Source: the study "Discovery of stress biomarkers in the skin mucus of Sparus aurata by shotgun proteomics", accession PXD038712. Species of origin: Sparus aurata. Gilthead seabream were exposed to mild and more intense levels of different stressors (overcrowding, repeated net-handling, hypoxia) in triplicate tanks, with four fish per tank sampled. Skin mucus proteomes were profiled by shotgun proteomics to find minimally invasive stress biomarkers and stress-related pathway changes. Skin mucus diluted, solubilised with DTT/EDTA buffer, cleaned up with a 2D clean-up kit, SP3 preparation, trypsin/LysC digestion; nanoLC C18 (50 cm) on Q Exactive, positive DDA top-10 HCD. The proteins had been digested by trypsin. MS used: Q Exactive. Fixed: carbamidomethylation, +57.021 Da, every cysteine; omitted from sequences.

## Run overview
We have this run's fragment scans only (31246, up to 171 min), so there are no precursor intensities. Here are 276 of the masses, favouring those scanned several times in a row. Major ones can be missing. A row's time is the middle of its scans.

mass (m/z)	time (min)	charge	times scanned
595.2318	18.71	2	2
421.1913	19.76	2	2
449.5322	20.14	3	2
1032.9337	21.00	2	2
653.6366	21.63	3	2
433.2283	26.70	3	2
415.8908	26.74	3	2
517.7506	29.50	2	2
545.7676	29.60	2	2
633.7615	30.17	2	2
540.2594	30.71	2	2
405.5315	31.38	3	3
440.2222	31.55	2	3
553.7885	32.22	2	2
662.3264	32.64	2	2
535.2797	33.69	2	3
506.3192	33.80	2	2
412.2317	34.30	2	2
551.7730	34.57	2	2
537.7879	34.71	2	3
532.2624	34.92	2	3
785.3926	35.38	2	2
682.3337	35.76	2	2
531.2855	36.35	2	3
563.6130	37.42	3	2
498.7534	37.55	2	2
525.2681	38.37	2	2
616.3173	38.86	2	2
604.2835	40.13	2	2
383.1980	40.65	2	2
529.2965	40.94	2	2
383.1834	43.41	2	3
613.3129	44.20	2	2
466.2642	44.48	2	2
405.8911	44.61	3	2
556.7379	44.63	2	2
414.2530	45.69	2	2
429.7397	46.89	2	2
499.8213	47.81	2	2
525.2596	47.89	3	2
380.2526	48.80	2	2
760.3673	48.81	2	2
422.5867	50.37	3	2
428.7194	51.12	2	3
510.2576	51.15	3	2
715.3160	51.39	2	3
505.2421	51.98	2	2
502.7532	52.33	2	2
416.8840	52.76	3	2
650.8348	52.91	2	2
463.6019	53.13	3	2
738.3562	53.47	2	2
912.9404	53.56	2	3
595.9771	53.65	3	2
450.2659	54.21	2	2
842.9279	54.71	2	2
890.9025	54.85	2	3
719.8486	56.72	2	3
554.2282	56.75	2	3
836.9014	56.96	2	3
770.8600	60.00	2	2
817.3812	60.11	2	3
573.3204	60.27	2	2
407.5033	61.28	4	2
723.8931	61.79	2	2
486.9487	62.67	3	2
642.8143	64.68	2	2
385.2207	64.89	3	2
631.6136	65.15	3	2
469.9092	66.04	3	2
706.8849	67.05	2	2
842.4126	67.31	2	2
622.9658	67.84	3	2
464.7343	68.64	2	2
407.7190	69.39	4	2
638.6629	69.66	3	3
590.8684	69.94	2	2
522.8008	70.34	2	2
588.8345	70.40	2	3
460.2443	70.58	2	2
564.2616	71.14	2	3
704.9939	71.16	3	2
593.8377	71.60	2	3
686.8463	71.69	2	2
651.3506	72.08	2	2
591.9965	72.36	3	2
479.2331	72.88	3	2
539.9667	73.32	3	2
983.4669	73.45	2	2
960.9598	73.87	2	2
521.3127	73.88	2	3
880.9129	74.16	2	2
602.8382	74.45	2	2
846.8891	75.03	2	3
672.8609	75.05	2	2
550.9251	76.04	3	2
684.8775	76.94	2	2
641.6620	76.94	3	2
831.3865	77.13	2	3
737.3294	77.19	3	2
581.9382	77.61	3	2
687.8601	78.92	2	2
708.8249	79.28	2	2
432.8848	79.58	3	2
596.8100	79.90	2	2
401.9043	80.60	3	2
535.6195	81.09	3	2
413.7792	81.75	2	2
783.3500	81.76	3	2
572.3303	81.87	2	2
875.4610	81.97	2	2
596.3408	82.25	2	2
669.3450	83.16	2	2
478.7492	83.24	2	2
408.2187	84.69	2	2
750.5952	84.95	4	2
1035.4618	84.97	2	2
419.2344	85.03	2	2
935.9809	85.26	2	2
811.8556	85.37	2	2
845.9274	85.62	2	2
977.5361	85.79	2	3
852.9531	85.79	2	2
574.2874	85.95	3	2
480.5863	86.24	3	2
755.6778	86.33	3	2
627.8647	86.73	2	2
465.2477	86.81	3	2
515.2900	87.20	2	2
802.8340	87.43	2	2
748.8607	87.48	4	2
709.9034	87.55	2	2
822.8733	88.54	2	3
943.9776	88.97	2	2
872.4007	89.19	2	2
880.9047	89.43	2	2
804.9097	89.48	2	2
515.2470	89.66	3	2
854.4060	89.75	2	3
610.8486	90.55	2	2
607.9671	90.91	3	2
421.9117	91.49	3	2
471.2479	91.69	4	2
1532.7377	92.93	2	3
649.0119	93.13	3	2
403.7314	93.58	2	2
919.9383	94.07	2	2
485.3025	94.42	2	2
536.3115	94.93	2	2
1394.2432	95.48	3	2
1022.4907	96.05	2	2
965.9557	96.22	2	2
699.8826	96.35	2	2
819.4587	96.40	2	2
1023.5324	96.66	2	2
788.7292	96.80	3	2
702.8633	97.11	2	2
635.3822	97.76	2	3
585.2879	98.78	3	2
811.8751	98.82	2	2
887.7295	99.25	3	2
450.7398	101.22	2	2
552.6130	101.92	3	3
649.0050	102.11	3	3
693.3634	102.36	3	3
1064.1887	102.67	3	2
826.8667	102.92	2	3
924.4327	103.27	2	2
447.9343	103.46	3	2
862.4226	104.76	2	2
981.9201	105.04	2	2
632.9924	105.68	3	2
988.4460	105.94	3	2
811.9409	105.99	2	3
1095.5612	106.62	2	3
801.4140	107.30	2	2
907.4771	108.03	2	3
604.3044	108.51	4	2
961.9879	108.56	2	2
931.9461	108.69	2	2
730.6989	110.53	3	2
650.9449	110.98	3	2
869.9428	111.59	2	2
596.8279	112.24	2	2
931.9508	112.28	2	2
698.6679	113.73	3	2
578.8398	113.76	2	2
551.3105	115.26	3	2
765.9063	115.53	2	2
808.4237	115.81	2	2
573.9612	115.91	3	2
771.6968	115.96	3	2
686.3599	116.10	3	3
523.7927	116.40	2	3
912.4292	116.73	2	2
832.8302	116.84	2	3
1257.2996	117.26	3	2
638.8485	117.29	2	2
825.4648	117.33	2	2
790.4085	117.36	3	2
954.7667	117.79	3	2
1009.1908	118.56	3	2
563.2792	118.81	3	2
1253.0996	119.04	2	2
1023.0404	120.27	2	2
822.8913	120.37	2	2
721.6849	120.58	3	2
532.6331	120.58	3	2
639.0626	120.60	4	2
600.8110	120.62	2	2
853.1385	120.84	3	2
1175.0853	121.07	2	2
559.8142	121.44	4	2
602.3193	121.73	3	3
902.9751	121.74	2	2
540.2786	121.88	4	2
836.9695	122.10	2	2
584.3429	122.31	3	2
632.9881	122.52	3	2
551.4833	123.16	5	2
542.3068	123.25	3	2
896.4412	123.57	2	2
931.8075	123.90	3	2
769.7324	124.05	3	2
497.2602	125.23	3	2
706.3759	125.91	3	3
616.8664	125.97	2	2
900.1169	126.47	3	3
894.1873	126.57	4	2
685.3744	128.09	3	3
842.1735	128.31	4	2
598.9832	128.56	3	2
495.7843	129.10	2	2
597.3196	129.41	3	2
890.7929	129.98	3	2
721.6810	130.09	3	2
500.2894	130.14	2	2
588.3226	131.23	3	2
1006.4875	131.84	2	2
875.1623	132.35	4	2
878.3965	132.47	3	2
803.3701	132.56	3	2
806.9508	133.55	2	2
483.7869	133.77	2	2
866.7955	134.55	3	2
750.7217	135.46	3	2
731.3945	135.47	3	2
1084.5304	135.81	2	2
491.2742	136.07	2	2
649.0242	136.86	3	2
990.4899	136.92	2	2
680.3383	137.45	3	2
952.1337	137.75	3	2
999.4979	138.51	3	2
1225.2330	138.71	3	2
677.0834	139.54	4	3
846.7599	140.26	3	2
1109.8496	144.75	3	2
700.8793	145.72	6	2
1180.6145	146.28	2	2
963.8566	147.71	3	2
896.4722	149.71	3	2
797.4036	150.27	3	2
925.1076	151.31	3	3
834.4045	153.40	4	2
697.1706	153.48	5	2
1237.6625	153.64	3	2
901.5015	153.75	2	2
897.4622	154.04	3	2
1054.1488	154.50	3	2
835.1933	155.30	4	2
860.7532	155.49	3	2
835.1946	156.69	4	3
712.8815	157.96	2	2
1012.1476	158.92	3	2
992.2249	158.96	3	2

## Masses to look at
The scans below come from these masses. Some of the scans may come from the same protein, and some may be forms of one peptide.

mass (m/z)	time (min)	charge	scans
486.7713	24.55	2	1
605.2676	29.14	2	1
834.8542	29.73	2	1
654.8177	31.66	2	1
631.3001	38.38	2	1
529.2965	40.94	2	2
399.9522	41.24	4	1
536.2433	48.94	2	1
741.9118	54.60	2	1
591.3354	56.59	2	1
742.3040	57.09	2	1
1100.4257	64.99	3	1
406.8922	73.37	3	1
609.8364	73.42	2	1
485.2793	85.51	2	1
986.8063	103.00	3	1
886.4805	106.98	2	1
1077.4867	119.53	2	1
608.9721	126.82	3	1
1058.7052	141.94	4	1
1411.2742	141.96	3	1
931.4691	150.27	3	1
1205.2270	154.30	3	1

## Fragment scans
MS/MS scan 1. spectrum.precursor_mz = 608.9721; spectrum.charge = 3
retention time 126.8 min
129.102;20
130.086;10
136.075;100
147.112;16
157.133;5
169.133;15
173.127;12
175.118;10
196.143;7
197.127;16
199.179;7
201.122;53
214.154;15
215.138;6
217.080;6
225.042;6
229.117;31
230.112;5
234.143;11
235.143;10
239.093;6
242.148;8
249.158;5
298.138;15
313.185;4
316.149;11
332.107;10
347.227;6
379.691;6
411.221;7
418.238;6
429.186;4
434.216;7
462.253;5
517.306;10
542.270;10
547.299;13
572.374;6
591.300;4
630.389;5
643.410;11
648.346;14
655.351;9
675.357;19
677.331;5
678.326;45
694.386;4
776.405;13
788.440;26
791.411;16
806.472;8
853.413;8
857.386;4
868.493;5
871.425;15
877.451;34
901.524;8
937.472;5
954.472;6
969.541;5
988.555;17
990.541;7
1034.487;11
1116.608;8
Peak annotations:
y1-H2O 129.102
y1-NH3 130.086
imm(Y) 136.075
y1 147.112
y2 234.143
internal SED 332.107
y3 347.227
b4 429.186
y4 462.253
b5 542.270
y5 591.300
b6 655.351
y6 678.326
y7 791.411
b8-H2O 853.413
b8 871.425
y8 954.472
b9 1034.487
Best match: YAHGLISEYISEDLSK - near certain, 99%
Protein: Ribonuclease H2 subunit B (RNASEH2B, A0A671V1E3)
Probably co-isolated: DLSLLQIQMR, 2+, precursor 608.84. Ions: y1 175.118, b2 229.117, b3 316.149, y3 434.216, y4 547.299, y5 675.357, y6 788.440, y7 901.524, y8 988.555

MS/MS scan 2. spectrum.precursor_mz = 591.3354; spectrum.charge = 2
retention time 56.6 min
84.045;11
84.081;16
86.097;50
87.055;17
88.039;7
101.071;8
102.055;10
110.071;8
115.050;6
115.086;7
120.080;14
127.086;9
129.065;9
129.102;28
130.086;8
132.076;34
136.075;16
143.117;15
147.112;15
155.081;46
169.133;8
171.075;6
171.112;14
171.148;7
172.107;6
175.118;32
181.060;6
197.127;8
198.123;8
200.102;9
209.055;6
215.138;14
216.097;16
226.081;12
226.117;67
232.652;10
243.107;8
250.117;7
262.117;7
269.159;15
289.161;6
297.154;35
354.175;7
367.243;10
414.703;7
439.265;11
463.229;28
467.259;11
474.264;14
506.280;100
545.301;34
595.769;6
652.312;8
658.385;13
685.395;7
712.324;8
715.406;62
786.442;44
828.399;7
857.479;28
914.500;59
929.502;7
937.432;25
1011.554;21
Peak annotations:
imm(E-H2O) 84.045
imm(L/I) 86.097
internal GA-CO 101.071
imm(E) 102.055
internal PG-CO 127.086
internal GA 129.065
a2 143.117
internal PG 155.081
b2 171.112
y1 175.118
internal GAA 200.102
internal APG 226.117
internal APGA 297.154
internal PGAAG 354.175
a6 439.265
b6 467.259
y4 474.264
y11++ 506.280
y5 545.301
y6 658.385
y7 715.406
y8 786.442
y9 857.479
y10 914.500
y11 1011.554
Best match: VAPGAAGLAAVER - near certain, 99%
Protein: Si:ch73-173p19.1 (si:ch73-173p19.1, A0A671YFL1)

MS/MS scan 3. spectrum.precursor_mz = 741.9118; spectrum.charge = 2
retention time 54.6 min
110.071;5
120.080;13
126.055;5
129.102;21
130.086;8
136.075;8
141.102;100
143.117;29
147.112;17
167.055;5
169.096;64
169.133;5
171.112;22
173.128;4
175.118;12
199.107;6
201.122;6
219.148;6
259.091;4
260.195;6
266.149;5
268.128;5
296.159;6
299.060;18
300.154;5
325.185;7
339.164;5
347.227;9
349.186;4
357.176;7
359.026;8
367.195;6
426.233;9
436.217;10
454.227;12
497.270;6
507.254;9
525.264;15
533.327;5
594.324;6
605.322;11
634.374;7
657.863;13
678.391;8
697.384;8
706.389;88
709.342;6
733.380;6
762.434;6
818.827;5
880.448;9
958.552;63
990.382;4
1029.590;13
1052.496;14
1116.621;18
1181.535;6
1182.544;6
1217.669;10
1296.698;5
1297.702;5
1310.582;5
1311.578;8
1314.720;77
Peak annotations:
y1-H2O 129.102
y1-NH3 130.086
a2 141.102
y1 147.112
b2 169.096
internal PT-CO 171.112
internal SL-CO 173.128
internal PT 199.107
internal SL 201.122
y2 260.195
b3 266.149
internal PPT 296.159
internal PVQ 325.185
y3 347.227
b4-H2O 349.186
internal PTSA 357.176
b4 367.195
a5 426.233
b5-H2O 436.217
b5 454.227
a6 497.270
b6-H2O 507.254
b6 525.264
y5 533.327
y6 634.374
y13++ 657.863
y14-H2O++ 697.384
y14++ 706.389
y7 762.434
y9 958.552
y10 1029.590
y11 1116.621
y12 1217.669
y13-H2O 1296.698
y13-NH3 1297.702
y13 1314.720
Best match: APPTSAPVQTSVSLK - likely, 75% / anything else - long shot, 25%

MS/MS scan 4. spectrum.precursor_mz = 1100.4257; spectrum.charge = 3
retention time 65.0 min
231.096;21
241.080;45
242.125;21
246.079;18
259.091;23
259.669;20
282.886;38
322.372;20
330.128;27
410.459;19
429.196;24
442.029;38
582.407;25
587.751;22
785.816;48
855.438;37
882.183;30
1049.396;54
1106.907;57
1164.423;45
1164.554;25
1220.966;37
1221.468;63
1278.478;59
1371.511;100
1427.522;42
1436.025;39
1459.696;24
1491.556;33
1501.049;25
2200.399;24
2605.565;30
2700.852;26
Peak annotations:
internal EE-CO 231.096
internal EE-H2O 241.080
internal EE 259.091
internal AEE 330.128
b4 429.196
y9++ 587.751
y16++ 1049.396
y17++ 1106.907
y18++ 1164.423
y19++ 1220.966
y19++ 13C 1221.468
y20++ 1278.478
y22++ 1371.511
y23-NH3++ 1427.522
y23++ 1436.025
y24-H2O++ 1491.556
Best match: VAEEEGEDLDDEEYDEEEEEEDEDRPR - very likely, 90%
Protein: Transcription elongation factor SPT5 (SUPT5H, A0A671TUX4)

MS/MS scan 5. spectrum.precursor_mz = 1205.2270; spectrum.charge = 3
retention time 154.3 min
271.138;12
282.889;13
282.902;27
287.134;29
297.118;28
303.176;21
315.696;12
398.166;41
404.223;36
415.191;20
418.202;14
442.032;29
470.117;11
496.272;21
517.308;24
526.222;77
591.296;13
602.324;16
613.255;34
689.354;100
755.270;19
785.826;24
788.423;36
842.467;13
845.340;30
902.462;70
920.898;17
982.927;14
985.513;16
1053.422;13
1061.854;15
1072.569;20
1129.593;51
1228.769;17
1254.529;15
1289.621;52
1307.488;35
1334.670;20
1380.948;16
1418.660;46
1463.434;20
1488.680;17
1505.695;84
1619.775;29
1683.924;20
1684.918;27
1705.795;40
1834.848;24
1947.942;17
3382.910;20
Peak annotations:
internal NVG 271.138
internal TGQ 287.134
y2 303.176
b4 398.166
y3 404.223
internal TGQQ 415.191
y4 517.308
b5 526.222
b6 613.255
y6 689.354
b7-H2O 755.270
y7 788.423
y8 902.462
y10 1072.569
y11 1129.593
y12 1289.621
b12 1307.488
y13 1418.660
y14-NH3 1488.680
y14 1505.695
y16 1705.795
y17 1834.848
y18 1947.942
Best match: (-17.03)-QTGQQSCYGDQAFVLLESLSECGGLNVGDLTQR - near certain, 99%
Protein: Selenoprotein J (selenoj, A0A671Y2R8)

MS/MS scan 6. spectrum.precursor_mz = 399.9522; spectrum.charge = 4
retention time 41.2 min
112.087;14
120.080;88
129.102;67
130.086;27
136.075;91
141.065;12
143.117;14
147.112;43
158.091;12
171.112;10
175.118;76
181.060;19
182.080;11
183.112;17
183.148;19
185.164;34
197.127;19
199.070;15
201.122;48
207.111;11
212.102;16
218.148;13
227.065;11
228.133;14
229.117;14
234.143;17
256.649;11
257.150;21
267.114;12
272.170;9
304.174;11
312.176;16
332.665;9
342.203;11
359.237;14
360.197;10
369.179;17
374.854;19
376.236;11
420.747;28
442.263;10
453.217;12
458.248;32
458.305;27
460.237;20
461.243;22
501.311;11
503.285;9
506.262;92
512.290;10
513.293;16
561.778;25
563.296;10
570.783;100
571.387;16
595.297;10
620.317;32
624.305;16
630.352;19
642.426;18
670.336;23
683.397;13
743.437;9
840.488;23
Peak annotations:
imm(R-NH3) 112.087
imm(F) 120.080
y1-NH3 158.091
y1 175.118
b2-H2O 227.065
y2 312.176
y8++ 506.262
y9-H2O++ 561.778
y9++ 570.783
y10++ 620.317
y5 670.336
Best match: EDLVEGQRPNFHR - near certain, 99%
Protein: Chromosome 4 open reading frame 33 (C4orf33, A0A671YRS5)

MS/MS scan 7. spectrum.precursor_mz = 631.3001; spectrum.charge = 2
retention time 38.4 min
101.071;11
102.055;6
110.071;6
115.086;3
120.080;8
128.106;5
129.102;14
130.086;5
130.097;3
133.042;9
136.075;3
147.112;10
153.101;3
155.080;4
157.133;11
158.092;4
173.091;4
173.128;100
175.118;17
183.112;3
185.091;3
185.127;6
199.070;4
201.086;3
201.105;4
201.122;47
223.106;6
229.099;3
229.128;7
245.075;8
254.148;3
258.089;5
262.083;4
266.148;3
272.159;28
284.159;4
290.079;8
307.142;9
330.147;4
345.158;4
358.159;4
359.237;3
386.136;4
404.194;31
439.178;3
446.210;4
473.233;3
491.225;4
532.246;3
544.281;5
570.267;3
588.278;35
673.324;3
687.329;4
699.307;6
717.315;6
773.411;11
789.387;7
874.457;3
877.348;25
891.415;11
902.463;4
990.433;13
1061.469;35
Peak annotations:
imm(E) 102.055
y1-H2O 129.102
y1-NH3 130.086
imm(C(cam)) 133.042
y1 147.112
internal AL-CO 157.133
a2 173.128
b2-H2O 183.112
internal PS 185.091
internal AL 185.127
b2 201.122
b3-H2O 254.148
internal PC 258.089
internal CE-CO 262.083
b3 272.159
internal CE 290.079
y2 307.142
internal ALC 345.158
y3 404.194
y7++ 439.178
y4 491.225
y5-H2O 570.267
y5 588.278
y6-H2O 699.307
y6 717.315
y7 877.348
y8 990.433
y9 1061.469
Best match: TVALCEPSPCK - near certain, 99%
Protein: trypsin (LOC115596837, A0A671WY39)

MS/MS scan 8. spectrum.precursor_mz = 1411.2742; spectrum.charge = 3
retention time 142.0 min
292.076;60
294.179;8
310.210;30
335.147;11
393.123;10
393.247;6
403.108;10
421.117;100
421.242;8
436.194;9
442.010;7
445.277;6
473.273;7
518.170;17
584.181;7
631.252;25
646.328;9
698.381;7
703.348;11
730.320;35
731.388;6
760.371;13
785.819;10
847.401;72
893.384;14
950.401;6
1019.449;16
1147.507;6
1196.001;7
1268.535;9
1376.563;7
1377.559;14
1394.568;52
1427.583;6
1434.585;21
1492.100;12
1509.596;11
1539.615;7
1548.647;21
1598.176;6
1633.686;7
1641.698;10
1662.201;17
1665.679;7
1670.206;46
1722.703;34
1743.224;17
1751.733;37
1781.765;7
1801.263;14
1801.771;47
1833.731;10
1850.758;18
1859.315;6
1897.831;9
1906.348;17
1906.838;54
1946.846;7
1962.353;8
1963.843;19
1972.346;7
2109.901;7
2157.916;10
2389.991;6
Peak annotations:
b2 292.076
internal PIV 310.210
y2 335.147
a3 393.123
b3-H2O 403.108
b3 421.117
y3 436.194
internal PIVY 473.273
b4 518.170
b5 631.252
y5 646.328
y6 703.348
b6 730.320
y7 760.371
y8 847.401
b7 893.384
b8 950.401
y10 1019.449
y11 1147.507
y24++ 1268.535
y13-H2O 1376.563
y26++ 1377.559
y13 1394.568
y27++ 1434.585
y28++ 1492.100
y14 1509.596
y29++ 1548.647
y30++ 1598.176
y31++ 1641.698
y16 1665.679
y32++ 1670.206
y17 1722.703
y33-NH3++ 1743.224
y33++ 1751.733
y34++ 1801.263
y34++ 13C 1801.771
y18-NH3 1833.731
y18 1850.758
y36-NH3++ 1897.831
y36++ 1906.348
y36++ 13C 1906.838
y37-NH3++ 1962.353
y19 1963.843
y21 2157.916
Best match: CMEPIVYGSVLDNSMFCAGHLQGGVDSCQGDSGGPLTCR - near certain, 99%
Protein: trypsin (LOC115596837, A0A671WY39)

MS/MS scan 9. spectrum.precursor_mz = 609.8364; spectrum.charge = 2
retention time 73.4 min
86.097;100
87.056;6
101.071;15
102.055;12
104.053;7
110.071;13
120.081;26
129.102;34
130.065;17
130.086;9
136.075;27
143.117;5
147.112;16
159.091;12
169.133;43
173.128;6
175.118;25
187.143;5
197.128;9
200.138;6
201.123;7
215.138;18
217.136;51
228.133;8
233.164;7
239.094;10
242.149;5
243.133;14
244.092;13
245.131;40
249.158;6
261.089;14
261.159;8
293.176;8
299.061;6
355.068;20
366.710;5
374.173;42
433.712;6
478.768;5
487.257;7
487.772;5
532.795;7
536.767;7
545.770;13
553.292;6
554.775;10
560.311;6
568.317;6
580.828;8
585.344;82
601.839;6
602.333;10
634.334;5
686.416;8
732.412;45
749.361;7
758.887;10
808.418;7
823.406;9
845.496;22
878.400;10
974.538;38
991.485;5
Peak annotations:
imm(L/I) 86.097
imm(N) 87.056
imm(E) 102.055
imm(M) 104.053
imm(F) 120.081
y1 175.118
internal EL-CO 215.138
a2 217.136
internal LF-CO 233.164
internal EL 243.133
b2 245.131
internal ME 261.089
internal LF 261.159
y5++ 293.176
y6++ 366.710
b3 374.173
y8-H2O++ 478.768
b4 487.257
y8++ 487.772
y9++ 553.292
y5-NH3 568.317
y5 585.344
y6 732.412
y7 845.496
y8 974.538
Best match: LMELFPANKR - near certain, 99%
Protein: Basic leucine zipper and W2 domains 1a (BZW1, A0A671YW85)

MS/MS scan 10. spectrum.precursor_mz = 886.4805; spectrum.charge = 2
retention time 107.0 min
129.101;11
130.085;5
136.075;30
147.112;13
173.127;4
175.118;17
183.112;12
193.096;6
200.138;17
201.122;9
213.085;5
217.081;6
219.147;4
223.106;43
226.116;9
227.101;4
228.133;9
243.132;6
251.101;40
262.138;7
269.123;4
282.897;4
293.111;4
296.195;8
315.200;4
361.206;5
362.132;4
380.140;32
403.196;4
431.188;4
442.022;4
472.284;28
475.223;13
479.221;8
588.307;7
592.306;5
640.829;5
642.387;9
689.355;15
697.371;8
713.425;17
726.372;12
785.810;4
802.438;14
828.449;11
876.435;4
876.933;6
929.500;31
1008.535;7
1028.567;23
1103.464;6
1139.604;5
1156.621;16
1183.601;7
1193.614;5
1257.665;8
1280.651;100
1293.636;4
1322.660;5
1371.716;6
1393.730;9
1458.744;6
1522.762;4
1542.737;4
Peak annotations:
a2 173.127
y1 175.118
b2-H2O 183.112
b2 201.122
b3-H2O 296.195
internal SNTQ 431.188
y4 472.284
y6 642.387
y7 713.425
b7-H2O 726.372
y8 828.449
y9 929.500
y10 1028.567
y11-NH3 1139.604
y11 1156.621
y12 1257.665
y13 1371.716
y14 1458.744
Best match: LSLSNTQVTDAGLPSLR - near certain, 99%
Protein: Si:ch73-173p19.1 (si:ch73-173p19.1, A0A671YFL1)

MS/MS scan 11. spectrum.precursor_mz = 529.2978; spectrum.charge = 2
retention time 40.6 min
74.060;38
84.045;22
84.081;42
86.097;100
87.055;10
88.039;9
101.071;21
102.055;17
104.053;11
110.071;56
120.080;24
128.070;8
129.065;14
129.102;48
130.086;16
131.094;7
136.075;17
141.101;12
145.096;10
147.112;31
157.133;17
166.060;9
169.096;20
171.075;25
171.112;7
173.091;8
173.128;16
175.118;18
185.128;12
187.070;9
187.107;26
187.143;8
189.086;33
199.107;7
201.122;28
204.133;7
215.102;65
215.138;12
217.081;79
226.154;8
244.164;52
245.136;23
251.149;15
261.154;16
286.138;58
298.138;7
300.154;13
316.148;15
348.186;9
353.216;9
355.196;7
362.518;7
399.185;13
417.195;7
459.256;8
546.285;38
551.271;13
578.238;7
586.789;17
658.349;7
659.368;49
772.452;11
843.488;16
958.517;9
Peak annotations:
imm(Q-NH3) 84.045
imm(K-NH3) 84.081
imm(L/I) 86.097
imm(D) 88.039
imm(Q) 101.071
y1-H2O 129.102
y1-NH3 130.086
y1 147.112
a2 187.107
b2 215.102
y2-H2O 226.154
y2 244.164
b3 286.138
internal DAL 300.154
y3-NH3 355.196
y4 459.256
y5 546.285
y6 659.368
y7 772.452
y8 843.488
y9 958.517
Best match: VDALLSSQPK - near certain, 99%
Protein: UDP-glucose ceramide glucosyltransferase-like 1 (UGGT1, A0A671YMB6)

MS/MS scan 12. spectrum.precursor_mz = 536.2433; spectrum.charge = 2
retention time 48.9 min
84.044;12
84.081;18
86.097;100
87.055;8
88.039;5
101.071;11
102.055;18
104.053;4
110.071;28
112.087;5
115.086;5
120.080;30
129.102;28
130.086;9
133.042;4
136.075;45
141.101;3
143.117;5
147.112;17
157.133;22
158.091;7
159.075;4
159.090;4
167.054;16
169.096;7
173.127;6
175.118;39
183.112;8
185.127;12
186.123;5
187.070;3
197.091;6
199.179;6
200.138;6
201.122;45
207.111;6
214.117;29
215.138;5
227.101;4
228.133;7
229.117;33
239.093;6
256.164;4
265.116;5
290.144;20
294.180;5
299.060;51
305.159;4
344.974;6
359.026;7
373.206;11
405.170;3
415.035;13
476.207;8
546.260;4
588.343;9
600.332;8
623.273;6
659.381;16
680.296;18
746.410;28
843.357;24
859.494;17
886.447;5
Peak annotations:
imm(E-H2O) 84.044
imm(D) 88.039
imm(E) 102.055
imm(R-NH3) 112.087
imm(F) 120.080
imm(Y) 136.075
y1-NH3 158.091
y1 175.118
a2 201.122
b2 229.117
y2 290.144
y3 405.170
y4 476.207
y5 623.273
y6 680.296
y7 843.357
Best match: VEYGFADDR - near certain, 99%
Protein: UDP-glucose ceramide glucosyltransferase-like 1 (UGGT1, A0A671YMB6)
Probably co-isolated: VNLSAAQTLR, 2+, precursor 536.81. Ions: b2 214.117, y5 588.343, y6 659.381, y7 746.410, y8 859.494

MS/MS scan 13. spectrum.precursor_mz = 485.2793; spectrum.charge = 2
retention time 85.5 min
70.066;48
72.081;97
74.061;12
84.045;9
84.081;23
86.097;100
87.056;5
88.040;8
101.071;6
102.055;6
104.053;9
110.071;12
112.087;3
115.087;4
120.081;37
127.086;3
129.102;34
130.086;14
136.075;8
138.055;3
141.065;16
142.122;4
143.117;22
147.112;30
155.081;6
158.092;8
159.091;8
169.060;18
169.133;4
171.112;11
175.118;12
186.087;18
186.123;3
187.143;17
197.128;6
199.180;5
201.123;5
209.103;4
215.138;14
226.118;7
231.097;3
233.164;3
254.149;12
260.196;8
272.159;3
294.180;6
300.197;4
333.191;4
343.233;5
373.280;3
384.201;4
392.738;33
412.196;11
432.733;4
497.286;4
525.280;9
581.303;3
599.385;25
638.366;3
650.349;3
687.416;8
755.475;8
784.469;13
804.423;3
Peak annotations:
imm(P) 70.066
imm(K-NH3) 84.081
imm(L/I) 86.097
imm(N) 87.056
y1-H2O 129.102
y1-NH3 130.086
y1 147.112
a2 158.092
imm(W) 159.091
b2-NH3 169.060
b2 186.087
internal PGA 226.118
y2 260.196
y3 373.280
y7++ 392.738
internal PGAW 412.196
internal PGAWI 525.280
internal PGAWIL 638.366
y6 687.416
y7 784.469
Best match: ANPGAWILK - near certain, 99%
Protein: UDP-glucose ceramide glucosyltransferase-like 1 (UGGT1, A0A671YMB6)

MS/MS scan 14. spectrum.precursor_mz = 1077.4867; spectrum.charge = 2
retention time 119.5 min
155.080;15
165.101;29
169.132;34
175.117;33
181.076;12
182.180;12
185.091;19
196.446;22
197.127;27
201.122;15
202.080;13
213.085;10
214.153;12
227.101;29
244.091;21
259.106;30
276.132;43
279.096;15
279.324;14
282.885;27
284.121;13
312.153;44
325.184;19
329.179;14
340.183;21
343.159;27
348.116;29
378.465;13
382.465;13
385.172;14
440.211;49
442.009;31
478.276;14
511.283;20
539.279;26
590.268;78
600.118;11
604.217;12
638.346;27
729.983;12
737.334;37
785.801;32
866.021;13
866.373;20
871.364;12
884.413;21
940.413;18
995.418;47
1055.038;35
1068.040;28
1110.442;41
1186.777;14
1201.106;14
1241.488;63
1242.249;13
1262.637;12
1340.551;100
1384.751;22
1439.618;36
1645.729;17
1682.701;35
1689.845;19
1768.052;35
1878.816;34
Peak annotations:
y1 175.117
b2-NH3 259.106
b2 276.132
internal PVD 312.153
internal QPV 325.184
internal VDQ 343.159
internal QPVD 440.211
internal PVDQV 539.279
y5 590.268
internal PVDQVV 638.346
y6 737.334
y7 866.373
y8 995.418
y9 1110.442
y10 1241.488
y11 1340.551
y12 1439.618
y14 1682.701
y16 1878.816
Best match: FQPVDQVVMDEEFPACSR - near certain, 99%
Protein: Ribonuclease H2 subunit B (RNASEH2B, A0A671V1E3)

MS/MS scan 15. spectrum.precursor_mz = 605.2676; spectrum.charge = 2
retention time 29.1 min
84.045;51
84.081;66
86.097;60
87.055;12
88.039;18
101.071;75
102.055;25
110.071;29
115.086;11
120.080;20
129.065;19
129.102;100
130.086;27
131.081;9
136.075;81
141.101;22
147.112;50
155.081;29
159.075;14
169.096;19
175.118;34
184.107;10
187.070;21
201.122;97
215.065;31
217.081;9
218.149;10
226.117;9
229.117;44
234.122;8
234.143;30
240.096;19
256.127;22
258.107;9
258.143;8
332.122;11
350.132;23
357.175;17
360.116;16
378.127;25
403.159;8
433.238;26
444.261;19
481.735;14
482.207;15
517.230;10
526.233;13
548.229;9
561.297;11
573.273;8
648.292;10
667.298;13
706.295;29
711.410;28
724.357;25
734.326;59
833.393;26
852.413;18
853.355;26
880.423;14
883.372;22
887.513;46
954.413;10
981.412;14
Peak annotations:
imm(E-H2O) 84.045
imm(D) 88.039
imm(Q) 101.071
imm(E) 102.055
imm(F) 120.080
y1 175.118
a2 201.122
b2 229.117
b3 357.175
y8-H2O++ 482.207
y4 548.229
y6 706.295
y7 853.355
y8 981.412
Best match: VEQFGTEEDR - very likely, 90%
Protein: UDP-glucose ceramide glucosyltransferase-like 1 (UGGT1, A0A671YMB6)

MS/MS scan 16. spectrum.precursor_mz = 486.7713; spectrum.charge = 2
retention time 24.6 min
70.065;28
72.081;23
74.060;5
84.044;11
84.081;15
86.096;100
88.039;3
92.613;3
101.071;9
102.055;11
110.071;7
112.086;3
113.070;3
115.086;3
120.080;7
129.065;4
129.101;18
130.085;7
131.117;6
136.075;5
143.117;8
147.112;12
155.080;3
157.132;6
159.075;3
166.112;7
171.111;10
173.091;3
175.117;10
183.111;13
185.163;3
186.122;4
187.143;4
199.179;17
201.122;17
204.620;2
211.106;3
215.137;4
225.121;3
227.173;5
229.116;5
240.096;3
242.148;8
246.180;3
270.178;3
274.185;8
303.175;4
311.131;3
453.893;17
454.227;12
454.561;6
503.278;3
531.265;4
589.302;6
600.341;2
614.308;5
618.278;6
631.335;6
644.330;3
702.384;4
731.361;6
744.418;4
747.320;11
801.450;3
Peak annotations:
imm(V) 72.081
imm(E-H2O) 84.044
imm(K-NH3) 84.081
imm(L/I) 86.096
imm(Q) 101.071
a1 102.055
y1-H2O 129.101
y1-NH3 130.085
y1 147.112
a2 201.122
b2-H2O 211.106
b2 229.116
y2 246.180
y4 503.278
y5-NH3 614.308
y5 631.335
y6 744.418
Best match: EVIQQEVK - near certain, 99%
Protein: Ubiquitin family domain containing 1 (UBFD1, A0A671UF78)

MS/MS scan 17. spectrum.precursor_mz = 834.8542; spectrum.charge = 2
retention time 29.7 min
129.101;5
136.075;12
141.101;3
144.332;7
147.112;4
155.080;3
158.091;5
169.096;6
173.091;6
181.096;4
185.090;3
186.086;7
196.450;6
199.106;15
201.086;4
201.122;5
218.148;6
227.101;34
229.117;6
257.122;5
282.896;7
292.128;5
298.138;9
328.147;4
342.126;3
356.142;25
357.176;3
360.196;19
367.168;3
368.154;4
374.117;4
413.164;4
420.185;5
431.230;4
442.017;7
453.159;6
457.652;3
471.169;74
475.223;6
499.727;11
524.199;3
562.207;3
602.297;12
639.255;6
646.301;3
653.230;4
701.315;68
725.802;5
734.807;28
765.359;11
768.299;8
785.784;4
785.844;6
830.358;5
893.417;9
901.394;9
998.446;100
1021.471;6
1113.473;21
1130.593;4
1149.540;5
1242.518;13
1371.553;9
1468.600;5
Peak annotations:
internal AP-CO 141.101
y1-NH3 158.091
internal AP 169.096
a2 173.091
internal AGG 186.086
internal PE-CO 199.106
b2 201.086
internal PE 227.101
b3 298.138
internal EDP 342.126
internal PEE 356.142
y4 360.196
internal EED 374.117
internal EDPA 413.164
internal PEED 471.169
y5 475.223
y10++ 499.727
internal PEEDPA 639.255
b6-H2O 653.230
y7 701.315
y14-H2O++ 725.802
y14++ 734.807
b7 768.299
y8 830.358
y9 901.394
y10 998.446
y11 1113.473
y12 1242.518
y13 1371.553
y14 1468.600
Best match: EAPEEDPAEPEDAGGR - near certain, 99%
Protein: Si:ch73-173p19.1 (si:ch73-173p19.1, A0A671YFL1)

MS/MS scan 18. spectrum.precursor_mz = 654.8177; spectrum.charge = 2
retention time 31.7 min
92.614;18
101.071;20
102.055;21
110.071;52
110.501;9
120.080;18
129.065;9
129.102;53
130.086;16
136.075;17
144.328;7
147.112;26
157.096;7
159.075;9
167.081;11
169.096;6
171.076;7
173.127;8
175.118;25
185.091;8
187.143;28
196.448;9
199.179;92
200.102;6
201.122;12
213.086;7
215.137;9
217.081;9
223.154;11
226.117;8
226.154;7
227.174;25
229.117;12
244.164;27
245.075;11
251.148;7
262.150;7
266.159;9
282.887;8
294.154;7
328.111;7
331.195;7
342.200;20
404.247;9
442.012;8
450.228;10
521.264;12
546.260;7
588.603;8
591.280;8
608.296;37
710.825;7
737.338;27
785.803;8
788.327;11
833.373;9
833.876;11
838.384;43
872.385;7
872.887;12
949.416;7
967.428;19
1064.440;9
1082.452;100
Peak annotations:
imm(E) 102.055
internal SA 159.075
y1 175.118
a2 199.179
internal LD-CO 201.122
internal ES 217.081
b2 227.174
internal LD 229.117
internal DE 245.075
y2 262.150
b3 342.200
y4 450.228
y5 521.264
y6 608.296
y7 737.338
y8 838.384
y9-H2O 949.416
y9 967.428
y10-H2O 1064.440
y10 1082.452
Best match: LLDETESATSSR - near certain, 99%
Protein: Mesoderm induction early response protein 1 (MIER1, A0A671UTV2)

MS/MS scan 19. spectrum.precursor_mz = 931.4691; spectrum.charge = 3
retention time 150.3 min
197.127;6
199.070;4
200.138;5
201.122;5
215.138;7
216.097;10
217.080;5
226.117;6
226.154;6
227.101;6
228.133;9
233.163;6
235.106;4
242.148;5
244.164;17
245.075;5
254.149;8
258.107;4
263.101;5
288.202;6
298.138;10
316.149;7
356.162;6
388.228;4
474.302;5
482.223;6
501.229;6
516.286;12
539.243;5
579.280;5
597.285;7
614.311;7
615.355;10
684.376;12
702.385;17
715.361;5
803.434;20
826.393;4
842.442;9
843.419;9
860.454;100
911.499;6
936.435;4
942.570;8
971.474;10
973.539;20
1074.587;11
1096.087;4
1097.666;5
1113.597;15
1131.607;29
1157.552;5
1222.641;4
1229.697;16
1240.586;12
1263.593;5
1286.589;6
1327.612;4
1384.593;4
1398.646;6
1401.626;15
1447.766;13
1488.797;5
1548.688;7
Peak annotations:
internal LT-H2O 197.127
internal SE-H2O 199.070
internal NL-CO 200.138
internal LT 215.138
internal SE 217.080
internal NL 228.133
internal DF-CO 235.106
internal ED 245.075
internal DF 263.101
y3 388.228
b5 501.229
y4 516.286
b6-NH3 597.285
b6 614.311
y5 615.355
y6-H2O 684.376
y6 702.385
b7 715.361
y7 803.434
b8-NH3 826.393
y8-H2O 842.442
b8 843.419
y8 860.454
b9 971.474
y9 973.539
y10 1074.587
y11-H2O 1113.597
y11 1131.607
b10 1157.552
b11 1286.589
b12-NH3 1384.593
b12 1401.626
b13 1548.688
Best match: LGSENLTQQWEDFLGTIGTSVQNVR - near certain, 99%
Protein: DCC-interacting protein 13-alpha (APPL1, A0A671X9V0)

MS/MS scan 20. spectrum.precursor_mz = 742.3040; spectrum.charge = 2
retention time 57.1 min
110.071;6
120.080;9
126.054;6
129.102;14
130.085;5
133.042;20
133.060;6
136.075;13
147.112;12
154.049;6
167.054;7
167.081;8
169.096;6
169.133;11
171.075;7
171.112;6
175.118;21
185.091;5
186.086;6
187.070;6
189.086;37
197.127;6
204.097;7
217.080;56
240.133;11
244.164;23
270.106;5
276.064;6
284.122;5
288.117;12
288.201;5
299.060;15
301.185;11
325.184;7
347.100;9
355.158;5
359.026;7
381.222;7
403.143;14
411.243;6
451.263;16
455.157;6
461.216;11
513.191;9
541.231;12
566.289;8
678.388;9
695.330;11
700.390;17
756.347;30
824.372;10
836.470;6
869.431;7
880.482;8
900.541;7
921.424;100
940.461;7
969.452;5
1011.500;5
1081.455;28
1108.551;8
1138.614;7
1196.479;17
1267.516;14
Peak annotations:
imm(C(cam)) 133.042
imm(Y) 136.075
y1 175.118
internal AD 187.070
a2 189.086
b2 217.080
b3-H2O 270.106
internal DC 276.064
b3 288.117
y2 288.201
internal ADC 347.100
b4 403.143
y3 451.263
y7++ 461.216
y8++ 541.231
y4 566.289
y5 695.330
y6 824.372
y7 921.424
y8 1081.455
y9 1196.479
y10 1267.516
Best match: SEADCPEEDYLR - near certain, 99%
Protein: Ribonuclease H2 subunit B (RNASEH2B, A0A671V1E3)

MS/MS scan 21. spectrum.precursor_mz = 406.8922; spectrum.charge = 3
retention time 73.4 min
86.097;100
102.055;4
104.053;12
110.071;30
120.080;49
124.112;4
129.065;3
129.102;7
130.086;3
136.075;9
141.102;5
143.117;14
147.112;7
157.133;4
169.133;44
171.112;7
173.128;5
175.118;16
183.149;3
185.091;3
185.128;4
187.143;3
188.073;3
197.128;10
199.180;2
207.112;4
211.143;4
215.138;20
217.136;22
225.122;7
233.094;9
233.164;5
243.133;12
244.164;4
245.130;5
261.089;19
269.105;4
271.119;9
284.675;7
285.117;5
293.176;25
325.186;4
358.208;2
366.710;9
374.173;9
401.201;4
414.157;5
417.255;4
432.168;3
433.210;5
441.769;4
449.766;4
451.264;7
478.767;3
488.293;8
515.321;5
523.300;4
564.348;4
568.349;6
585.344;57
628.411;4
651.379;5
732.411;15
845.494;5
Same neutral mass as scan 9, at another charge and at about the same time. Shared peaks include that scan's b2, b3, y1, y5, y5++, y6, y6++ and y7.
Peak annotations:
imm(L/I) 86.097
imm(E) 102.055
imm(M) 104.053
imm(F) 120.080
y1 175.118
internal EL-CO 215.138
a2 217.136
internal EL-H2O 225.122
internal ME-CO 233.094
internal EL 243.133
b2 245.130
internal ME 261.089
y5++ 293.176
internal LFP 358.208
y6++ 366.710
b3 374.173
y3 417.255
y8-H2O++ 478.767
y4 488.293
y5 585.344
y6 732.411
y7 845.494
Best match: LMELFPANKR - near certain, 99%
Protein: Basic leucine zipper and W2 domains 1a (BZW1, A0A671YW85)

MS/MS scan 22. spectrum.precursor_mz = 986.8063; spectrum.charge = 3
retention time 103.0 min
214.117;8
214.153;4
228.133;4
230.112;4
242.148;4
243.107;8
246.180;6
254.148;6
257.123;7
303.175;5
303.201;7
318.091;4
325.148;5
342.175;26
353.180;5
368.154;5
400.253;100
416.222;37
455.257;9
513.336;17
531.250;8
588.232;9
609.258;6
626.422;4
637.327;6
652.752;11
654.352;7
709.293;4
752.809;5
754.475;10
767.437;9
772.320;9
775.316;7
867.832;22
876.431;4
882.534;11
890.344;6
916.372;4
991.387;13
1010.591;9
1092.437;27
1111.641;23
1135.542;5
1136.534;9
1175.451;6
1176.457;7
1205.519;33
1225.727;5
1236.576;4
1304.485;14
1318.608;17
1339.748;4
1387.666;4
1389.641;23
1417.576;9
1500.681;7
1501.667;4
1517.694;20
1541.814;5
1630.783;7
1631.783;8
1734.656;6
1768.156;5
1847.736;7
Peak annotations:
internal QL-CO 214.153
internal TQ 230.112
internal QL 242.148
y2 246.180
internal PGV 254.148
internal QQ 257.123
y3 303.201
internal SDD 318.091
b4-H2O 325.148
y4 400.253
y5 513.336
b12++ 588.232
b6 609.258
y6 626.422
b13++ 652.752
b14++ 709.293
b15++ 752.809
y7 754.475
b7 772.320
b17++ 867.832
y8 882.534
b9 916.372
y9 1010.591
y10 1111.641
b12 1175.451
b12 13C 1176.457
b13 1304.485
y12 1339.748
b14 1417.576
y14 1541.814
b17 1734.656
b18 1847.736
Best match: PSTGEHYSGGSDELSDDITQQQLLPGVK - near certain, 99%
Protein: Transcription elongation factor SPT5 (SUPT5H, A0A671TUX4)

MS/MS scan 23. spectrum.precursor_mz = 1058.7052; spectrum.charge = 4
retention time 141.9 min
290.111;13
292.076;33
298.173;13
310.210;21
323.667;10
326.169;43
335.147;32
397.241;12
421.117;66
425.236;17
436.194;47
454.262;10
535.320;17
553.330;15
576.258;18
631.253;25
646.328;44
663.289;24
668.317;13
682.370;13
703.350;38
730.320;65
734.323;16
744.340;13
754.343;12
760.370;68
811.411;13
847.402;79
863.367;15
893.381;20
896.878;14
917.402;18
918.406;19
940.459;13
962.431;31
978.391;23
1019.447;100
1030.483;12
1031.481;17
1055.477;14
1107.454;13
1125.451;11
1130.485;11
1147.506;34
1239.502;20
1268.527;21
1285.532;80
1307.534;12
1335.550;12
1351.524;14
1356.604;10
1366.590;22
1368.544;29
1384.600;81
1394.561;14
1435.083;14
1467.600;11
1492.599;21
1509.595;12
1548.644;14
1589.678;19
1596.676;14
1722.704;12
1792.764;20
Same neutral mass as scan 8, at another charge and at about the same time. The peaks in common include scan 8's y8, y10, y11, y13, y14, y17, y24++ and y29++.
Peak annotations:
b2 292.076
internal PIV 310.210
y5++ 323.667
y2 335.147
b3 421.117
y3 436.194
b5 631.253
y5 646.328
y6 703.350
b6 730.320
y7 760.370
y8 847.402
b7 893.381
y9 962.431
y10 1019.447
y11-NH3 1130.485
y11 1147.506
y24++ 1268.527
y12 1307.534
y13 1394.561
y14 1509.595
y29++ 1548.644
y17 1722.704
y34-NH3++ 1792.764
Best match: CMEPIVYGSVLDNSMFCAGHLQGGVDSCQGDSGGPLTCR - near certain, 99%
Protein: trypsin (LOC115596837, A0A671WY39)

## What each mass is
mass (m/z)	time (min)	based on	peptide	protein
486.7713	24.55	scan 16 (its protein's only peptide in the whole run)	EVIQQEVK	UBFD1 (rests on one peptide)
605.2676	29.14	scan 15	VEQFGTEEDR	UGGT1
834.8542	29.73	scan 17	EAPEEDPAEPEDAGGR	si:ch73-173p19.1
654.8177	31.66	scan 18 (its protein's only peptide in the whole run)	LLDETESATSSR	MIER1 (rests on one peptide)
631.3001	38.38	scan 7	TVALCEPSPCK	trypsin (A0A671WY39)
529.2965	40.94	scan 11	VDALLSSQPK	UGGT1
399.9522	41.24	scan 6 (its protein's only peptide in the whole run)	EDLVEGQRPNFHR	C4orf33 (rests on one peptide)
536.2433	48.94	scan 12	VEYGFADDR	UGGT1
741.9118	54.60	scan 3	APPTSAPVQTSVSLK (uncertain)	-
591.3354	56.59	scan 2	VAPGAAGLAAVER	si:ch73-173p19.1
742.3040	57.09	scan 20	SEADCPEEDYLR	RNASEH2B
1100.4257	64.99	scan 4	VAEEEGEDLDDEEYDEEEEEEDEDRPR	SUPT5H
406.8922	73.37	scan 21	LMELFPANKR	BZW1
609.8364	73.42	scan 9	LMELFPANKR	BZW1
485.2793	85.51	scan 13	ANPGAWILK	UGGT1
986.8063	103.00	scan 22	PSTGEHYSGGSDELSDDITQQQLLPGVK	SUPT5H
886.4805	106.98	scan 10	LSLSNTQVTDAGLPSLR	si:ch73-173p19.1
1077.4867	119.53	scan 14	FQPVDQVVMDEEFPACSR	RNASEH2B
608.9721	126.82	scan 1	YAHGLISEYISEDLSK	RNASEH2B
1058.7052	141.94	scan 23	CMEPIVYGSVLDNSMFCAGHLQGGVDSCQGDSGGPLTCR	trypsin (A0A671WY39)
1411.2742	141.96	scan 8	CMEPIVYGSVLDNSMFCAGHLQGGVDSCQGDSGGPLTCR	trypsin (A0A671WY39)
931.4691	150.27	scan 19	LGSENLTQQWEDFLGTIGTSVQNVR	APPL1
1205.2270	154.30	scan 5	(-17.03)-QTGQQSCYGDQAFVLLESLSECGGLNVGDLTQR	selenoj

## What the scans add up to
- Scans 1, 14 and 20: 3 peptides of Ribonuclease H2 subunit B (RNASEH2B, A0A671V1E3). These scans cover residues 109-126 and 195-222 of its 318 residues.
- Scans 2, 10 and 17: 3 peptides of Si:ch73-173p19.1 (si:ch73-173p19.1, A0A671YFL1). These scans cover residues 413-441 and 780-796 of its 922 residues.
- Scans 4 and 22: 2 peptides of Transcription elongation factor SPT5 (SUPT5H, A0A671TUX4). These scans cover residues 41-67 and 149-176 of its 1090 residues.
- Scans 7, 8 and 23: 2 peptides of trypsin (LOC115596837, A0A671WY39). These scans cover residues 162-172 and 545-583 of its 628 residues.
- Scans 11, 12, 13 and 15: 4 peptides of UDP-glucose ceramide glucosyltransferase-like 1 (UGGT1, A0A671YMB6). These scans cover residues 924-933, 941-950, 955-963 and 1149-1157 of its 1539 residues.